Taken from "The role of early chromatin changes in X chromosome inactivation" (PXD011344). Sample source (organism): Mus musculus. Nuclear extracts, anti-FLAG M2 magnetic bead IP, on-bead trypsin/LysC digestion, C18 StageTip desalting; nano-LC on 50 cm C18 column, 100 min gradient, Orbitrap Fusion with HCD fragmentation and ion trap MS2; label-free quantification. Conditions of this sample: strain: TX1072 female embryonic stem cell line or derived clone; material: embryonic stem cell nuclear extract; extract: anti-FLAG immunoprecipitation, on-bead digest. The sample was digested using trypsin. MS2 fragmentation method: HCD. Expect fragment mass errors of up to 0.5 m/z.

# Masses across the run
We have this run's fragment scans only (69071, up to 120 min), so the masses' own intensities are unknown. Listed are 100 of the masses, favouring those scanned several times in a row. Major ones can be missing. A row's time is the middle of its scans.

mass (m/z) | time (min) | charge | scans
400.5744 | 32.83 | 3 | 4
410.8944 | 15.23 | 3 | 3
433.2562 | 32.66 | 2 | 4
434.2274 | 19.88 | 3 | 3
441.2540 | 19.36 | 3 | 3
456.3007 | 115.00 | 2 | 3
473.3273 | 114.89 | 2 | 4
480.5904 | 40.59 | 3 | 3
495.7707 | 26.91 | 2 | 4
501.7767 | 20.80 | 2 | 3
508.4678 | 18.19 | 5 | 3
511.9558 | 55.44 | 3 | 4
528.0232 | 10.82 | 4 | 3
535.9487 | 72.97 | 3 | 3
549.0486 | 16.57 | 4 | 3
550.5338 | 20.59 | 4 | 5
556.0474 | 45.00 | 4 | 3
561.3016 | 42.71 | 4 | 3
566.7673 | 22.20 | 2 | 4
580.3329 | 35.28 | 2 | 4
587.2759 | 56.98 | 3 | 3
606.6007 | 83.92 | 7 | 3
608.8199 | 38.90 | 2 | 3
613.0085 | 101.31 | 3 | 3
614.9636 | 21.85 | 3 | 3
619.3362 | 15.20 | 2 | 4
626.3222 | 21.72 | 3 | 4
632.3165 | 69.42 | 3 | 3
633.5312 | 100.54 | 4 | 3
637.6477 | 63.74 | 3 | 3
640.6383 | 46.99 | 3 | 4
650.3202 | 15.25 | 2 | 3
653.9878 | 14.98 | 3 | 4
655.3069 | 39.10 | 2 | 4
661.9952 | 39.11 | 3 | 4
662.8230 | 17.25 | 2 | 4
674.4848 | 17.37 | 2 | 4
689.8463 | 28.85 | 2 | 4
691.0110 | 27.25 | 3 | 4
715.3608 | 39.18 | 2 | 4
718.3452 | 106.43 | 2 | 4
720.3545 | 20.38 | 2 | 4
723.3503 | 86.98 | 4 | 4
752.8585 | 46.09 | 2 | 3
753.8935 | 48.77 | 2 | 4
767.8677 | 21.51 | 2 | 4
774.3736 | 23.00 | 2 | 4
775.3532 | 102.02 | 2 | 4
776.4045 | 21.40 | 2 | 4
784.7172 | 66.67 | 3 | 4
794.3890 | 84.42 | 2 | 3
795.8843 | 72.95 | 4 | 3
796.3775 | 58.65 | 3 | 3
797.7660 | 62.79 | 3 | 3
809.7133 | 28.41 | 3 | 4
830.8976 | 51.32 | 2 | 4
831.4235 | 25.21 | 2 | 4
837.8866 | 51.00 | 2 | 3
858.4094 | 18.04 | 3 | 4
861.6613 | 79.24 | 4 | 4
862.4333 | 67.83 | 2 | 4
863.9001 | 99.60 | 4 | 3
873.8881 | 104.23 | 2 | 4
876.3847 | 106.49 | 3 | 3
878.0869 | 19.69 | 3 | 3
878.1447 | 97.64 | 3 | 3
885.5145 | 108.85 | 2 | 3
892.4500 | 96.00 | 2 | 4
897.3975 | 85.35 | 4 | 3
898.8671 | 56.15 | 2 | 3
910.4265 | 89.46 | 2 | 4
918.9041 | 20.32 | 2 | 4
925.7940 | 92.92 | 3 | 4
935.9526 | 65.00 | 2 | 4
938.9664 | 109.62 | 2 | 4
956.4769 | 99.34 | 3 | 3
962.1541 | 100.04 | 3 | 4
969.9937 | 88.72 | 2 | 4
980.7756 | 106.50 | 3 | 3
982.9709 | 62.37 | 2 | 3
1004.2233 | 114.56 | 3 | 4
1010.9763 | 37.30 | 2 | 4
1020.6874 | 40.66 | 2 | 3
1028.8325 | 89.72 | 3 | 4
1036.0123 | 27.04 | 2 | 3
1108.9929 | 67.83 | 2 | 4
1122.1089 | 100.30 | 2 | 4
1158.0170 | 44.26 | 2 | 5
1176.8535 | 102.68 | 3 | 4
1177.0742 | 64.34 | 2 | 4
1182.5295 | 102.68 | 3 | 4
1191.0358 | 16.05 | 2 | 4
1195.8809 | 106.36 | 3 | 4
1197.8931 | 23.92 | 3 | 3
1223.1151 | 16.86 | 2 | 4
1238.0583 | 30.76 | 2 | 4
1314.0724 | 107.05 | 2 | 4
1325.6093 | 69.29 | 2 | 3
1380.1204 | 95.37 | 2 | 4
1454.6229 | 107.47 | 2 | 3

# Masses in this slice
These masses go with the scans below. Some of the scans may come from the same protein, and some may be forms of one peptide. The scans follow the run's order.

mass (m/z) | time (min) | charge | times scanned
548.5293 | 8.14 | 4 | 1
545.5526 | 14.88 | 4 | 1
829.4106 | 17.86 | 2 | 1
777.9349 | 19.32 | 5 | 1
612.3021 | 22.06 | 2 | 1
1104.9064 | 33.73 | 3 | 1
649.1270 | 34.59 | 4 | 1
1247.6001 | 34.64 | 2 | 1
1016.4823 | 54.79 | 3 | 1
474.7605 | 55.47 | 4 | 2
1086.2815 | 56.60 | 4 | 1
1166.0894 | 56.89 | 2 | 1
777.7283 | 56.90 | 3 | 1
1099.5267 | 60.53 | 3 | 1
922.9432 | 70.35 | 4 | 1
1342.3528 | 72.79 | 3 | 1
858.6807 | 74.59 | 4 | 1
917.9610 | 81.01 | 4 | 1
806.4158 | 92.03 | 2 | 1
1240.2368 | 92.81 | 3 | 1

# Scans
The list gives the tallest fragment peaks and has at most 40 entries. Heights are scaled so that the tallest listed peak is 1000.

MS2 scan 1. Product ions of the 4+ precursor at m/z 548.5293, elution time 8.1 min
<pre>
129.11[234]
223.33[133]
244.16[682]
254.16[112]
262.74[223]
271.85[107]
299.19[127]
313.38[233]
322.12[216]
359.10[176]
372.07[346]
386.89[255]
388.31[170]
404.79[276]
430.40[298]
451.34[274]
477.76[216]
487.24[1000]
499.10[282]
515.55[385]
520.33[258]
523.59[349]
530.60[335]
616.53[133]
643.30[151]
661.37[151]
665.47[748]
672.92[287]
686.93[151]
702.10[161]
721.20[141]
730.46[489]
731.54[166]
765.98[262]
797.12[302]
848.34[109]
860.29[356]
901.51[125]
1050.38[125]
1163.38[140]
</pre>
Peptide: RSQTSTADSDLKEDGIPSRK (firm)
Source protein: MAP/microtubule affinity-regulating kinase 3 (Mark3, Q03141)
Ion assignments: 129.11 is a1 or y1-18, 244.16 is b2, 372.07 is b3, 386.89 is y7(2+), 451.34 is y8(2+), 487.24 is y4, 515.55 is y9(2+), 643.30 is b6-18, 661.37 is b6, 672.92 is y12(2+), 730.46 is y13(2+), 765.98 is y14(2+), 860.29 is y16(2+), 901.51 is y8 or b17(2+)

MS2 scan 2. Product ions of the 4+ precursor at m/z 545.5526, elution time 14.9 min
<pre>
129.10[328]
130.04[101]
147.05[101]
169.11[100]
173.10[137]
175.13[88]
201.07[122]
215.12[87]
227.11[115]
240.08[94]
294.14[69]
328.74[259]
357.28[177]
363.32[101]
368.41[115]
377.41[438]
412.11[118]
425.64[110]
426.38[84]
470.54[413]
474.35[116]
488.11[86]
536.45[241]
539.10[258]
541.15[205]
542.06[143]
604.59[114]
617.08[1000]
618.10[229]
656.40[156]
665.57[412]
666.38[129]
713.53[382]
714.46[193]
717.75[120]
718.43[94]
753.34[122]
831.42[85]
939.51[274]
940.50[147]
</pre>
Peptide: LKSTEPPPPPPVPEPANAGKR (good)
Source protein: General transcription factor II-I (Gtf2i, Q9ESZ8)
Ion assignments: 175.13 is y1, 328.74 is b6(2+), 357.28 is y7(2+), 377.41 is b7(2+), 470.54 is y9(2+) or y14-18(3+), 474.35 is b9(2+), 617.08 is y12(2+), 656.40 is b6, 665.57 is y13(2+), 713.53 is y7, 714.46 is y7 iso1, 753.34 is b7, 939.51 is y9, 940.50 is y9 iso1

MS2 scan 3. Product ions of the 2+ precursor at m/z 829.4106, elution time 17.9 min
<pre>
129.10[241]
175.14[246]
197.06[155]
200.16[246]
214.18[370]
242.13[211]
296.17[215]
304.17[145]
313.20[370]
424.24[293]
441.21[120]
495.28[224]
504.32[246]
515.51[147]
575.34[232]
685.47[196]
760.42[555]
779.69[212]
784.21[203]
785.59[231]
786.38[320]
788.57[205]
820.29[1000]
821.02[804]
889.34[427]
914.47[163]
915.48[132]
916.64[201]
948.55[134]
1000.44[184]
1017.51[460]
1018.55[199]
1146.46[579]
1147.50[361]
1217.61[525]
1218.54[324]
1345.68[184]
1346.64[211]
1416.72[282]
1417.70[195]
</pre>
Peptide: QLAQAEQEGQASLER (firm)
Source protein: Centrosome-associated protein CEP250 (Cep250, Q60952)
Ion assignments: 175.14 is y1, 214.18 is a2, 242.13 is b2, 296.17 is b3-17, 304.17 is y2, 313.20 is b3, 424.24 is b4-17, 441.21 is b4, 495.28 is b5-17, 504.32 is y4, 575.34 is y5, 685.47 is y6-18, 760.42 is y7, 820.29 is p-18(2+), 889.34 is y8, 1000.44 is y9-17, 1017.51 is y9, 1018.55 is y9 iso1, 1146.46 is y10, 1147.50 is y10 iso1, 1217.61 is y11, 1218.54 is y11 iso1, 1345.68 is y12, 1416.72 is y13, 1417.70 is y13 iso1

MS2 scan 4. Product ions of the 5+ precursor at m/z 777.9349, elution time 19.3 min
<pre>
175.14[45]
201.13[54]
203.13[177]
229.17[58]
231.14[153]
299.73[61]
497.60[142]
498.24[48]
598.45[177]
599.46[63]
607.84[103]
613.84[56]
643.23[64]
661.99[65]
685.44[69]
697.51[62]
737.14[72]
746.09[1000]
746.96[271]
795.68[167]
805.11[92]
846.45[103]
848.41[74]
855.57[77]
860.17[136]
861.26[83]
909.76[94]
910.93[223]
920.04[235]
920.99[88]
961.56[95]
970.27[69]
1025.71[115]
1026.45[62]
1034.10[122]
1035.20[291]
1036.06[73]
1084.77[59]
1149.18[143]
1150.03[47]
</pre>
Peptide: TEPTEDSGSHHSSEGNEGTEVEVPAEDDDYSPPTKR (good)
Source protein: a variant or close relative of General transcription factor II-I (Gtf2i, Q9ESZ8)
Ion assignments: 175.14 is y1, 203.13 is a2, 231.14 is b2, 299.73 is y5(2+), 598.45 is y5, 599.46 is y5 iso1, 613.84 is b18(3+), 661.99 is y11(2+), 685.44 is y6, 697.51 is y12(2+), 746.09 is y13(2+), 795.68 is y14(2+), 848.41 is y7, 855.57 is b25(3+), 860.17 is y15(2+), 909.76 is y16(2+), 910.93 is b18-18(2+), 920.04 is b18(2+), 961.56 is b19-18(2+), 970.27 is b19(2+), 1035.20 is b20(2+), 1084.77 is b21(2+), 1149.18 is b22(2+)

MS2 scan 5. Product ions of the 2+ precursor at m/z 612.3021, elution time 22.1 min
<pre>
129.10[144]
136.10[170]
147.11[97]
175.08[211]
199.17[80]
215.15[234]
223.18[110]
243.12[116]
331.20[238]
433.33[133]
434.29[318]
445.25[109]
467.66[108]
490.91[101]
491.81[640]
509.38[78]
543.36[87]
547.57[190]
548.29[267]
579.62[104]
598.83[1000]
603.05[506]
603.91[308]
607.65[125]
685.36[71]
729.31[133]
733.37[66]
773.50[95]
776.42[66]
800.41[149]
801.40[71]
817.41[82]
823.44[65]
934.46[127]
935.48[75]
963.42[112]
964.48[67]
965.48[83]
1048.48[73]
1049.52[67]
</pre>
Peptide: no reliable match

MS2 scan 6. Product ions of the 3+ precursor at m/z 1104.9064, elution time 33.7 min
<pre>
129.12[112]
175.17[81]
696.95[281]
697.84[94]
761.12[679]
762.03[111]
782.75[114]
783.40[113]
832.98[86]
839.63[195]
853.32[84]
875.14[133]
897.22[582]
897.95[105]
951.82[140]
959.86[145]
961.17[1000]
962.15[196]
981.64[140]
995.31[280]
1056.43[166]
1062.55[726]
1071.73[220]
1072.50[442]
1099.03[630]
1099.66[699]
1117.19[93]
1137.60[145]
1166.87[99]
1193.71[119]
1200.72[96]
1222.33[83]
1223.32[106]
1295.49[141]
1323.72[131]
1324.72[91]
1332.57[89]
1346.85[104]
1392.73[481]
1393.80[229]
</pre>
Peptide: KHELLNSTREDLQLDKPASGVKEEWYAR (good)
Source protein: General transcription factor II-I (Gtf2i, Q9ESZ8)
Ion assignments: 175.17 is y1, 761.12 is y13(2+), 783.40 is b13(2+), 839.63 is b14(2+), 853.32 is y6, 875.14 is y15(2+), 897.22 is b15(2+), 961.17 is b16(2+), 981.64 is y7, 1062.55 is y27(3+) or y8-18, 1099.03 is p-18(3+), 1117.19 is b20(2+), 1137.60 is y9, 1166.87 is b21(2+), 1295.49 is b23(2+), 1323.72 is b11, 1324.72 is b11 iso1, 1346.85 is y23(2+), 1392.73 is y12, 1393.80 is y12 iso1

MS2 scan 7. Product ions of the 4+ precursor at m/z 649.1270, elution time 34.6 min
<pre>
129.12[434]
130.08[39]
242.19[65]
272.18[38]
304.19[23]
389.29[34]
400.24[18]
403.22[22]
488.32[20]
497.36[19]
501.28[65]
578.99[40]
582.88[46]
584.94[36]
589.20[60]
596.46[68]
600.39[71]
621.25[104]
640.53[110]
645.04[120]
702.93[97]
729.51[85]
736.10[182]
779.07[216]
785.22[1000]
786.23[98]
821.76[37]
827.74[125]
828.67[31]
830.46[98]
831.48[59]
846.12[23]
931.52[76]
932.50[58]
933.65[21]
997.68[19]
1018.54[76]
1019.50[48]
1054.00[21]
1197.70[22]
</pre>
Peptide: IKFVIKRPELLTHSTTEVTQPR (firm)
Source protein: General transcription factor II-I (Gtf2i, Q9ESZ8)
Ion assignments: 242.19 is b2, 272.18 is y2, 389.29 is b3, 400.24 is y3, 488.32 is b4, 501.28 is y4, 600.39 is y5, 645.04 is p-18(4+), 702.93 is y18(3+), 729.51 is b6 or y6, 736.10 is y19(3+), 785.22 is y20(3+), 827.74 is y21(3+), 830.46 is y7, 831.48 is y7 iso1, 846.12 is y15-18(2+), 931.52 is y8, 932.50 is y8 iso1, 1018.54 is y9, 1019.50 is y9 iso1

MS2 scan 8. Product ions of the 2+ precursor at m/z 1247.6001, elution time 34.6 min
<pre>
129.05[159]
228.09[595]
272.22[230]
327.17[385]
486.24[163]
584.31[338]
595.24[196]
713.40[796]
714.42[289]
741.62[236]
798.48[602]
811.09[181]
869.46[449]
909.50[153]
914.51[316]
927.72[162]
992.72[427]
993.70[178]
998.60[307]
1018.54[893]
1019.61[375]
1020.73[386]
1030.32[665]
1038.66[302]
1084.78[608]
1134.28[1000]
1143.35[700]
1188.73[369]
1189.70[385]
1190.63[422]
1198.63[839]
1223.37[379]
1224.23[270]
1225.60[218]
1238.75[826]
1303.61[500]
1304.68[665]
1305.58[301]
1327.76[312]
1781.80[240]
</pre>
Peptide: VQVKEEPVEEAEEEAPEASAAPR (firm)
Source protein: Zinc finger and BTB domain containing 21 (Zbtb21, E9Q444)
Ion assignments: 228.09 is b2, 272.22 is y2, 327.17 is b3, 584.31 is b5, 713.40 is b6, 714.42 is b6 iso1, 798.48 is y8, 869.46 is y9, 909.50 is b8, 998.60 is y10, 1020.73 is y19(2+), 1038.66 is b9, 1084.78 is y20(2+), 1134.28 is y21(2+), 1238.75 is p-18(2+), 1327.76 is y13, 1781.80 is y17

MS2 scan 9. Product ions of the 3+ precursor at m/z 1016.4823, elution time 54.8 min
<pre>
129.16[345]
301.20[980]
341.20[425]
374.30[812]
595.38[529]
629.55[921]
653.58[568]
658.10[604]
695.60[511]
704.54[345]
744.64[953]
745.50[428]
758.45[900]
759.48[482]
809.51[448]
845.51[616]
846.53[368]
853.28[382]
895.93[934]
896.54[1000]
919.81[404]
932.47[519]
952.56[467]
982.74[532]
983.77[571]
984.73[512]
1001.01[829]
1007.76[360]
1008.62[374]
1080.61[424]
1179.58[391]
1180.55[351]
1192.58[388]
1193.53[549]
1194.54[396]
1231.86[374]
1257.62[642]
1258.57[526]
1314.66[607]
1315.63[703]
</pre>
Peptide: S(ph)PGSNSKVPEIEVTVEGPNNSSPQTSAVR (fair); or SPGS(ph)NSKVPEIEVTVEGPNNSSPQTSAVR (speculative); or SPGSNS(ph)KVPEIEVTVEGPNNSSPQTSAVR (speculative)
These differ only in where the modification sits.
Source protein: General transcription factor II-I (Gtf2i, Q9ESZ8)
Ion assignments (best match): 629.55 is y12(2+), 704.54 is b14-98(2+), 758.45 is y7, 759.48 is y7 iso1, 845.51 is y8, 846.53 is y8 iso1, 895.93 is b17(2+), 932.47 is y9, 952.56 is b19-98(2+), 983.77 is p-98(3+), 1257.62 is y12, 1258.57 is y12 iso1, 1314.66 is y13

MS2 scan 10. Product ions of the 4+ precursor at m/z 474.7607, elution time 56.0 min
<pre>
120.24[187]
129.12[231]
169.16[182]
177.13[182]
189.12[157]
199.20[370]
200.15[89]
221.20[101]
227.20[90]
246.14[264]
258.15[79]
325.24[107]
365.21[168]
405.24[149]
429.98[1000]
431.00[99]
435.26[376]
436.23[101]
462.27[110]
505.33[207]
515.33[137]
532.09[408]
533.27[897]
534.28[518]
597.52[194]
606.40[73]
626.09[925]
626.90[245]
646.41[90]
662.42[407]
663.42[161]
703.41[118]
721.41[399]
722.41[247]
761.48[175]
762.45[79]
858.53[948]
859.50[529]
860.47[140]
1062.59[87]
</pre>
Peptide: KFGEAIGMGFPVKVPYR (firm)
Source protein: General transcription factor II-I (Gtf2i, Q9ESZ8)
Ion assignments: 120.24 is imm(F), 258.15 is b2-18, 429.98 is y7(2+), 435.26 is y3, 436.23 is y3 iso1, 462.27 is b4, 505.33 is a5, 515.33 is b5-18, 532.09 is y9(2+), 533.27 is b5, 534.28 is y4, 597.52 is y10(2+), 626.09 is y11(2+), 646.41 is b6, 662.42 is y5, 663.42 is y5 iso1, 703.41 is b7, 761.48 is y6, 762.45 is y6 iso1, 858.53 is y7, 859.50 is y7 iso1, 1062.59 is y9

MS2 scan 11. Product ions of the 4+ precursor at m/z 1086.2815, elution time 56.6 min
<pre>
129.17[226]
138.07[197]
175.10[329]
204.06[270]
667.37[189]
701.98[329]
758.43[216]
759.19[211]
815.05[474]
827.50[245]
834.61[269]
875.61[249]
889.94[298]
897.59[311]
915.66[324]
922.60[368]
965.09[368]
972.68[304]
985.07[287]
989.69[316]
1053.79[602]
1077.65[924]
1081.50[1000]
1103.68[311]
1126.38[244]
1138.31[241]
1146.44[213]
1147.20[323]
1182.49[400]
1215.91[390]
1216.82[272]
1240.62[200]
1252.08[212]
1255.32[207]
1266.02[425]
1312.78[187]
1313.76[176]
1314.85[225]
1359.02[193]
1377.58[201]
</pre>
Peptide: HQVEVHNQNNMALAENFALATLDHNGEVAAASRPQTEPSK with an M+3 precursor (fair); or HQVEVHNQNNMALAEN(deam)FALATLDHNGEVAAASRPQTEPSK with an M+2 precursor (speculative)
The extra dalton could be deamidation or an isotope peak.
Source protein: Zinc finger and BTB domain containing 21 (Zbtb21, E9Q444), if the peptide is right
Ion assignments (best match): 129.17 is y1-18, 701.98 is b12(2+), 758.43 is b13(2+), 827.50 is b7-17, 875.61 is y25(3+), 889.94 is y17(2+), 915.66 is b16(2+), 972.68 is b8, 1146.44 is y22(2+), 1182.49 is y23(2+) or b10-18, 1312.78 is y25(2+), 1359.02 is y38(3+), 1377.58 is y26(2+)

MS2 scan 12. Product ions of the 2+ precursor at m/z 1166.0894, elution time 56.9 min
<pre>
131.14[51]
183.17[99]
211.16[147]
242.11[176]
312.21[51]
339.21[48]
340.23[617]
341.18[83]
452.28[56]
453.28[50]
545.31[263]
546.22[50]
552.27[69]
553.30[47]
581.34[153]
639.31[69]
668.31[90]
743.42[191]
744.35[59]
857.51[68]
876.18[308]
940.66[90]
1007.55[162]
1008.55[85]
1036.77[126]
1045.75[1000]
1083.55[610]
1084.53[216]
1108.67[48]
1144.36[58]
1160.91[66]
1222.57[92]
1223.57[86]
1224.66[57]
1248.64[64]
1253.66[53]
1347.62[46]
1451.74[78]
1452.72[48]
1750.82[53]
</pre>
Peptide: IQPLEPDSPTGLPENPTPATEK (good)
Source protein: Zinc finger and BTB domain containing 21 (Zbtb21, E9Q444)
Ion assignments: 242.11 is b2, 339.21 is b3, 452.28 is b4, 545.31 is y5, 546.22 is y5 iso1, 581.34 is b5, 743.42 is y7, 744.35 is y7 iso1, 857.51 is y8, 876.18 is y17(2+), 940.66 is y18(2+), 1036.77 is y20-18(2+), 1045.75 is y20(2+), 1083.55 is y10, 1084.53 is y10 iso1, 1248.64 is b12, 1253.66 is y12, 1451.74 is y14, 1452.72 is y14 iso1, 1750.82 is y17

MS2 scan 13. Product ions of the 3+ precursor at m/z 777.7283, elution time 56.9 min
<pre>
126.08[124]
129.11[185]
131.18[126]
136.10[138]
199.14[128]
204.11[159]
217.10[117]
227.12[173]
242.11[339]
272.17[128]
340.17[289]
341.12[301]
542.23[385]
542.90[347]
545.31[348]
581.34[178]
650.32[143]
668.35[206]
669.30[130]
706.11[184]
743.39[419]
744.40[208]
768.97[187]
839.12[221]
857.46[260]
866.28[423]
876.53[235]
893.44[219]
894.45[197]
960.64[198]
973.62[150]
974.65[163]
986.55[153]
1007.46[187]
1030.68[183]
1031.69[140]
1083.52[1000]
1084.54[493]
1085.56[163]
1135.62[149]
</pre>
The same neutral mass as scan 12, at another charge and at about the same time. The peaks in common include scan 12's b2, b5, y5, y7, y8 and y10.
Peptide: IQPLEPDSPTGLPENPTPATEK (good)
Source protein: Zinc finger and BTB domain containing 21 (Zbtb21, E9Q444)
Ion assignments: 129.11 is y1-18, 242.11 is b2, 542.23 is y10(2+), 545.31 is y5, 581.34 is b5, 743.39 is y7, 744.40 is y7 iso1, 857.46 is y8, 986.55 is y9, 1083.52 is y10, 1084.54 is y10 iso1, 1135.62 is b11

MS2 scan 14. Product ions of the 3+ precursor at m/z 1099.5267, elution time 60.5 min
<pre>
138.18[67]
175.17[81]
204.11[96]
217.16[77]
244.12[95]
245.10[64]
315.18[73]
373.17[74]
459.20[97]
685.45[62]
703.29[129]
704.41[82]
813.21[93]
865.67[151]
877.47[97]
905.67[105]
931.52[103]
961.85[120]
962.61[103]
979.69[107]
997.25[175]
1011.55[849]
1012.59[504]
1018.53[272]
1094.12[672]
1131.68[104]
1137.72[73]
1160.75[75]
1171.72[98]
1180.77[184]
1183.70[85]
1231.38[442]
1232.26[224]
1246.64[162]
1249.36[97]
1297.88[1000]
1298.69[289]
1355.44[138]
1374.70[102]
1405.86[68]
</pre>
Peptide: IMQNTDPHSQEYVEHLKDEAQVCAIIER (firm)
Source protein: Eukaryotic translation initiation factor 3 subunit C (Eif3c, Q8R1B4)
Ion assignments: 175.17 is y1, 217.16 is a2, 244.12 is b4(2+), 373.17 is b3, 685.45 is b6-18, 703.29 is b6, 704.41 is y6, 813.21 is y14(2+), 865.67 is y22(3+), 877.47 is y15(2+), 905.67 is b15(2+), 931.52 is y8, 961.85 is b16(2+), 1018.53 is y26(3+), 1131.68 is y10, 1171.72 is y20-18(2+), 1180.77 is y20(2+), 1183.70 is b20(2+), 1246.64 is y11, 1249.36 is y21(2+), 1297.88 is y22(2+), 1355.44 is y23(2+), 1374.70 is y12, 1405.86 is y24(2+)

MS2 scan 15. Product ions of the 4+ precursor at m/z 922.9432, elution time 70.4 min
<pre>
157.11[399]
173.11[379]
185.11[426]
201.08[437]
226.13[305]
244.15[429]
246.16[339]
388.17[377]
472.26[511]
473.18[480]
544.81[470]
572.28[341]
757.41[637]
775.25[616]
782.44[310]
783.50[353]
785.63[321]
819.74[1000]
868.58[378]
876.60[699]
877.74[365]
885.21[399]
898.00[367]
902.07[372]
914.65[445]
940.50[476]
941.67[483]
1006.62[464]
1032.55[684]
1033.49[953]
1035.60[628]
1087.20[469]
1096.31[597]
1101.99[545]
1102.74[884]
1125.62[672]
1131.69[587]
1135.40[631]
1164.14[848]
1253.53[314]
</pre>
Peptide: no confident match

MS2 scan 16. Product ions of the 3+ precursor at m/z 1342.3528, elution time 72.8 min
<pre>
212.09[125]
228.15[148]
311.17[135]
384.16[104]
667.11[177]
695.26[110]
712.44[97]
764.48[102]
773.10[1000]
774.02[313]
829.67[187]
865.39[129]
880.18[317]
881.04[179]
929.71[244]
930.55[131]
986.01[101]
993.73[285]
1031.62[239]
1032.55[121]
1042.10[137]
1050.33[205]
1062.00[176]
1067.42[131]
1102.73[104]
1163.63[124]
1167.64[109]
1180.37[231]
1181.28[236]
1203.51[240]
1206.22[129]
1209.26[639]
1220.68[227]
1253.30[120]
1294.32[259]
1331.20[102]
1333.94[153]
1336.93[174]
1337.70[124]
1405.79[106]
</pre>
Peptide: INSSPNVNTTASGVEDLNIIQVTIPDDDNERLSKVEK (good)
Source protein: General transcription factor II-I (Gtf2i, Q9ESZ8)
Ion assignments: 228.15 is b2, 384.16 is b4-18, 667.11 is y11(2+), 695.26 is b7-17, 712.44 is b7, 773.10 is y13(2+), 829.67 is y14(2+), 880.18 is y15(2+), 929.71 is y16(2+), 993.73 is y17(2+), 1050.33 is y18(2+), 1067.42 is y29(3+), 1102.73 is y9, 1163.63 is y20(2+)

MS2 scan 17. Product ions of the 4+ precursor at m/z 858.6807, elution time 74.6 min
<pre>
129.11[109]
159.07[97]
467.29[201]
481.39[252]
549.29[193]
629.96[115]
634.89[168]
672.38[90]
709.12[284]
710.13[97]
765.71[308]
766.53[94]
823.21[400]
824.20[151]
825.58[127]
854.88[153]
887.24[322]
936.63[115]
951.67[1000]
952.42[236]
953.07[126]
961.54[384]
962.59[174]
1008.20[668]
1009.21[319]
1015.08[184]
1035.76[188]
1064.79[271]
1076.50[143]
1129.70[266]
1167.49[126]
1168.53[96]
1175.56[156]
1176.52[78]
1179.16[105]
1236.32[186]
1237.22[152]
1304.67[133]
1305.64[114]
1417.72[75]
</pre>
Peptide: ERRDNYVPEVSALDQEIIEVDPDTKEMLK (good)
Source protein: Small ribosomal subunit protein eS17 (Rps17, P63276)
Ion assignments: 129.11 is y1-18, 467.29 is b7(2+), 481.39 is y8(2+), 549.29 is b14(3+), 629.96 is b10(2+), 672.38 is b17(3+), 709.12 is b12(2+), 765.71 is b13(2+), 823.21 is b14(2+), 887.24 is b15(2+), 951.67 is b16(2+), 961.54 is y8, 962.59 is y8 iso1, 1008.20 is b17(2+), 1064.79 is b18(2+), 1076.50 is y9, 1175.56 is y10, 1176.52 is y10 iso1, 1236.32 is b21(2+), 1304.67 is y11, 1305.64 is y11 iso1, 1417.72 is y12

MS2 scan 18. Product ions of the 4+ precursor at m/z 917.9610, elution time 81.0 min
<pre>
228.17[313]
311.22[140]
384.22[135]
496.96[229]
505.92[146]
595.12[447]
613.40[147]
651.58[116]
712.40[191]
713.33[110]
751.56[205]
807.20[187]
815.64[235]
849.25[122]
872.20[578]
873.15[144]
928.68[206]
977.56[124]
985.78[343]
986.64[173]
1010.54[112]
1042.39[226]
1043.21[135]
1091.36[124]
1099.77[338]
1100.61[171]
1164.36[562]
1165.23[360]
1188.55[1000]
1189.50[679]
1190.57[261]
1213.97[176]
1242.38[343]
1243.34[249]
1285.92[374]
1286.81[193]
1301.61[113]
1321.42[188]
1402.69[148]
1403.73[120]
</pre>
Against scan 16, the neutral mass is about 356.22 Da lighter. Recurring here: that scan's b2 and b7. Moved by the same mass, divided by the ion's charge: that scan's y13(2+) to 595.12 (y10(2+) here), y16(2+) to 751.56 (y13(2+) here), y17(2+) to 815.64 (y14(2+) here), y18(2+) to 872.20 (y15(2+) here), y20(2+) to 985.78 (y17(2+) here).
Peptide: INSSPNVNTTASGVEDLNIIQVTIPDDDNERLSK (firm)
Source protein: General transcription factor II-I (Gtf2i, Q9ESZ8)
Ion assignments: 228.17 is b2, 384.22 is b4-18, 595.12 is y10(2+), 613.40 is b6, 651.58 is y11(2+) or y17-18(3+), 712.40 is b7, 713.33 is b7 iso1, 751.56 is y13(2+), 815.64 is y14(2+), 872.20 is y15(2+), 928.68 is y16(2+), 985.78 is y17(2+), 1010.54 is b10-18, 1042.39 is y18(2+), 1099.77 is y19(2+), 1164.36 is y20(2+), 1188.55 is y10, 1189.50 is y10 iso1, 1213.97 is y21(2+), 1242.38 is y22(2+), 1285.92 is y23(2+), 1301.61 is y11, 1321.42 is y24(2+), 1402.69 is y12, 1403.73 is y12 iso1

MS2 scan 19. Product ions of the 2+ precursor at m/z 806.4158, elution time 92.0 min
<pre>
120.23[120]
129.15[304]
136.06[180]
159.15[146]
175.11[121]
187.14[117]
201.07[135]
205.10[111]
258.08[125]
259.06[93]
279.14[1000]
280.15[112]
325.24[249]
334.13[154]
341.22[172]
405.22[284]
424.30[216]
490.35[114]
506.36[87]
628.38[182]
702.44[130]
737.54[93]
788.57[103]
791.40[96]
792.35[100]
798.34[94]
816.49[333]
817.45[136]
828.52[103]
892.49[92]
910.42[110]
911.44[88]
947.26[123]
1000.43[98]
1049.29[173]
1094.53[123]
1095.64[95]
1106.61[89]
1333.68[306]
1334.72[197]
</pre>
Peptide: FGEAIGMGFPVKVPY (firm)
Source protein: General transcription factor II-I (Gtf2i, Q9ESZ8)
Ion assignments: 136.06 is imm(Y), 187.14 is b2-18, 205.10 is b2, 279.14 is y2, 334.13 is b3, 405.22 is b4, 490.35 is a5, 506.36 is y4, 702.44 is y6, 892.49 is b9-18, 910.42 is b9, 1094.53 is y10, 1095.64 is y10 iso1, 1106.61 is b11, 1333.68 is b13, 1334.72 is b13 iso1

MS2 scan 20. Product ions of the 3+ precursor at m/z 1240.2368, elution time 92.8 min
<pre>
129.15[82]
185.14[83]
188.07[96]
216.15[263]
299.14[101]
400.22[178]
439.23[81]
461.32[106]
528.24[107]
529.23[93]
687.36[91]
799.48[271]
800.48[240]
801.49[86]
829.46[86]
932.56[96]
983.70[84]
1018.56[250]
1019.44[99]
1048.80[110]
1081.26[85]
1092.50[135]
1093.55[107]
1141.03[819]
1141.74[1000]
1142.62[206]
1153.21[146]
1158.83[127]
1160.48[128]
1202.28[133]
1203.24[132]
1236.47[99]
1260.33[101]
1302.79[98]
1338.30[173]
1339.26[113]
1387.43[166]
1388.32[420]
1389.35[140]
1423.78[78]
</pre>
Peptide: not identified

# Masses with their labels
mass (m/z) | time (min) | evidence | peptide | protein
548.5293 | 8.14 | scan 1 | RSQTSTADSDLKEDGIPSRK | Mark3
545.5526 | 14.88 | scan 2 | LKSTEPPPPPPVPEPANAGKR | Gtf2i
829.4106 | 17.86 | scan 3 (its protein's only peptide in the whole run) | QLAQAEQEGQASLER | Cep250 (rests on one peptide)
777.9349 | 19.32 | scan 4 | TEPTEDSGSHHSSEGNEGTEVEVPAEDDDYSPPTKR | a variant or close relative of Gtf2i
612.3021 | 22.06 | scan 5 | unassigned | -
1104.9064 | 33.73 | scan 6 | KHELLNSTREDLQLDKPASGVKEEWYAR | Gtf2i
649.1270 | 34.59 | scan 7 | IKFVIKRPELLTHSTTEVTQPR | Gtf2i
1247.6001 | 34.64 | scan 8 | VQVKEEPVEEAEEEAPEASAAPR | Zbtb21
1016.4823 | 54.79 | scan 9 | S(ph)PGSNSKVPEIEVTVEGPNNSSPQTSAVR (site uncertain) | Gtf2i
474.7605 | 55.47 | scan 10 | KFGEAIGMGFPVKVPYR | Gtf2i
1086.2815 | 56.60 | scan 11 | HQVEVHNQNNMALAENFALATLDHNGEVAAASRPQTEPSK with an M+3 precursor (uncertain) | Zbtb21, if the peptide is right
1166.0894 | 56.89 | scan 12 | IQPLEPDSPTGLPENPTPATEK | Zbtb21
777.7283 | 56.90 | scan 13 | IQPLEPDSPTGLPENPTPATEK | Zbtb21
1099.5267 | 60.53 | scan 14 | IMQNTDPHSQEYVEHLKDEAQVCAIIER | Eif3c
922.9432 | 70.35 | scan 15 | unassigned | -
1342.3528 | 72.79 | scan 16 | INSSPNVNTTASGVEDLNIIQVTIPDDDNERLSKVEK | Gtf2i
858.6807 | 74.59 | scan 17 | ERRDNYVPEVSALDQEIIEVDPDTKEMLK | Rps17
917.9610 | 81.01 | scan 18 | INSSPNVNTTASGVEDLNIIQVTIPDDDNERLSK | Gtf2i
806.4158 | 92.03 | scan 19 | FGEAIGMGFPVKVPY | Gtf2i
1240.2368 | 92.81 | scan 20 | unassigned | -

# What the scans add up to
- Scans 2, 4, 6, 7, 9, 10, 16, 18 and 19: 9 peptides of General transcription factor II-I (Gtf2i, Q9ESZ8) or of its close relatives.
- Scans 8, 12 and 13: 2 peptides of Zinc finger and BTB domain containing 21 (Zbtb21, E9Q444). These scans cover residues 904-926 and 1024-1045 of its 1094 residues. Scan 11 may belong here too.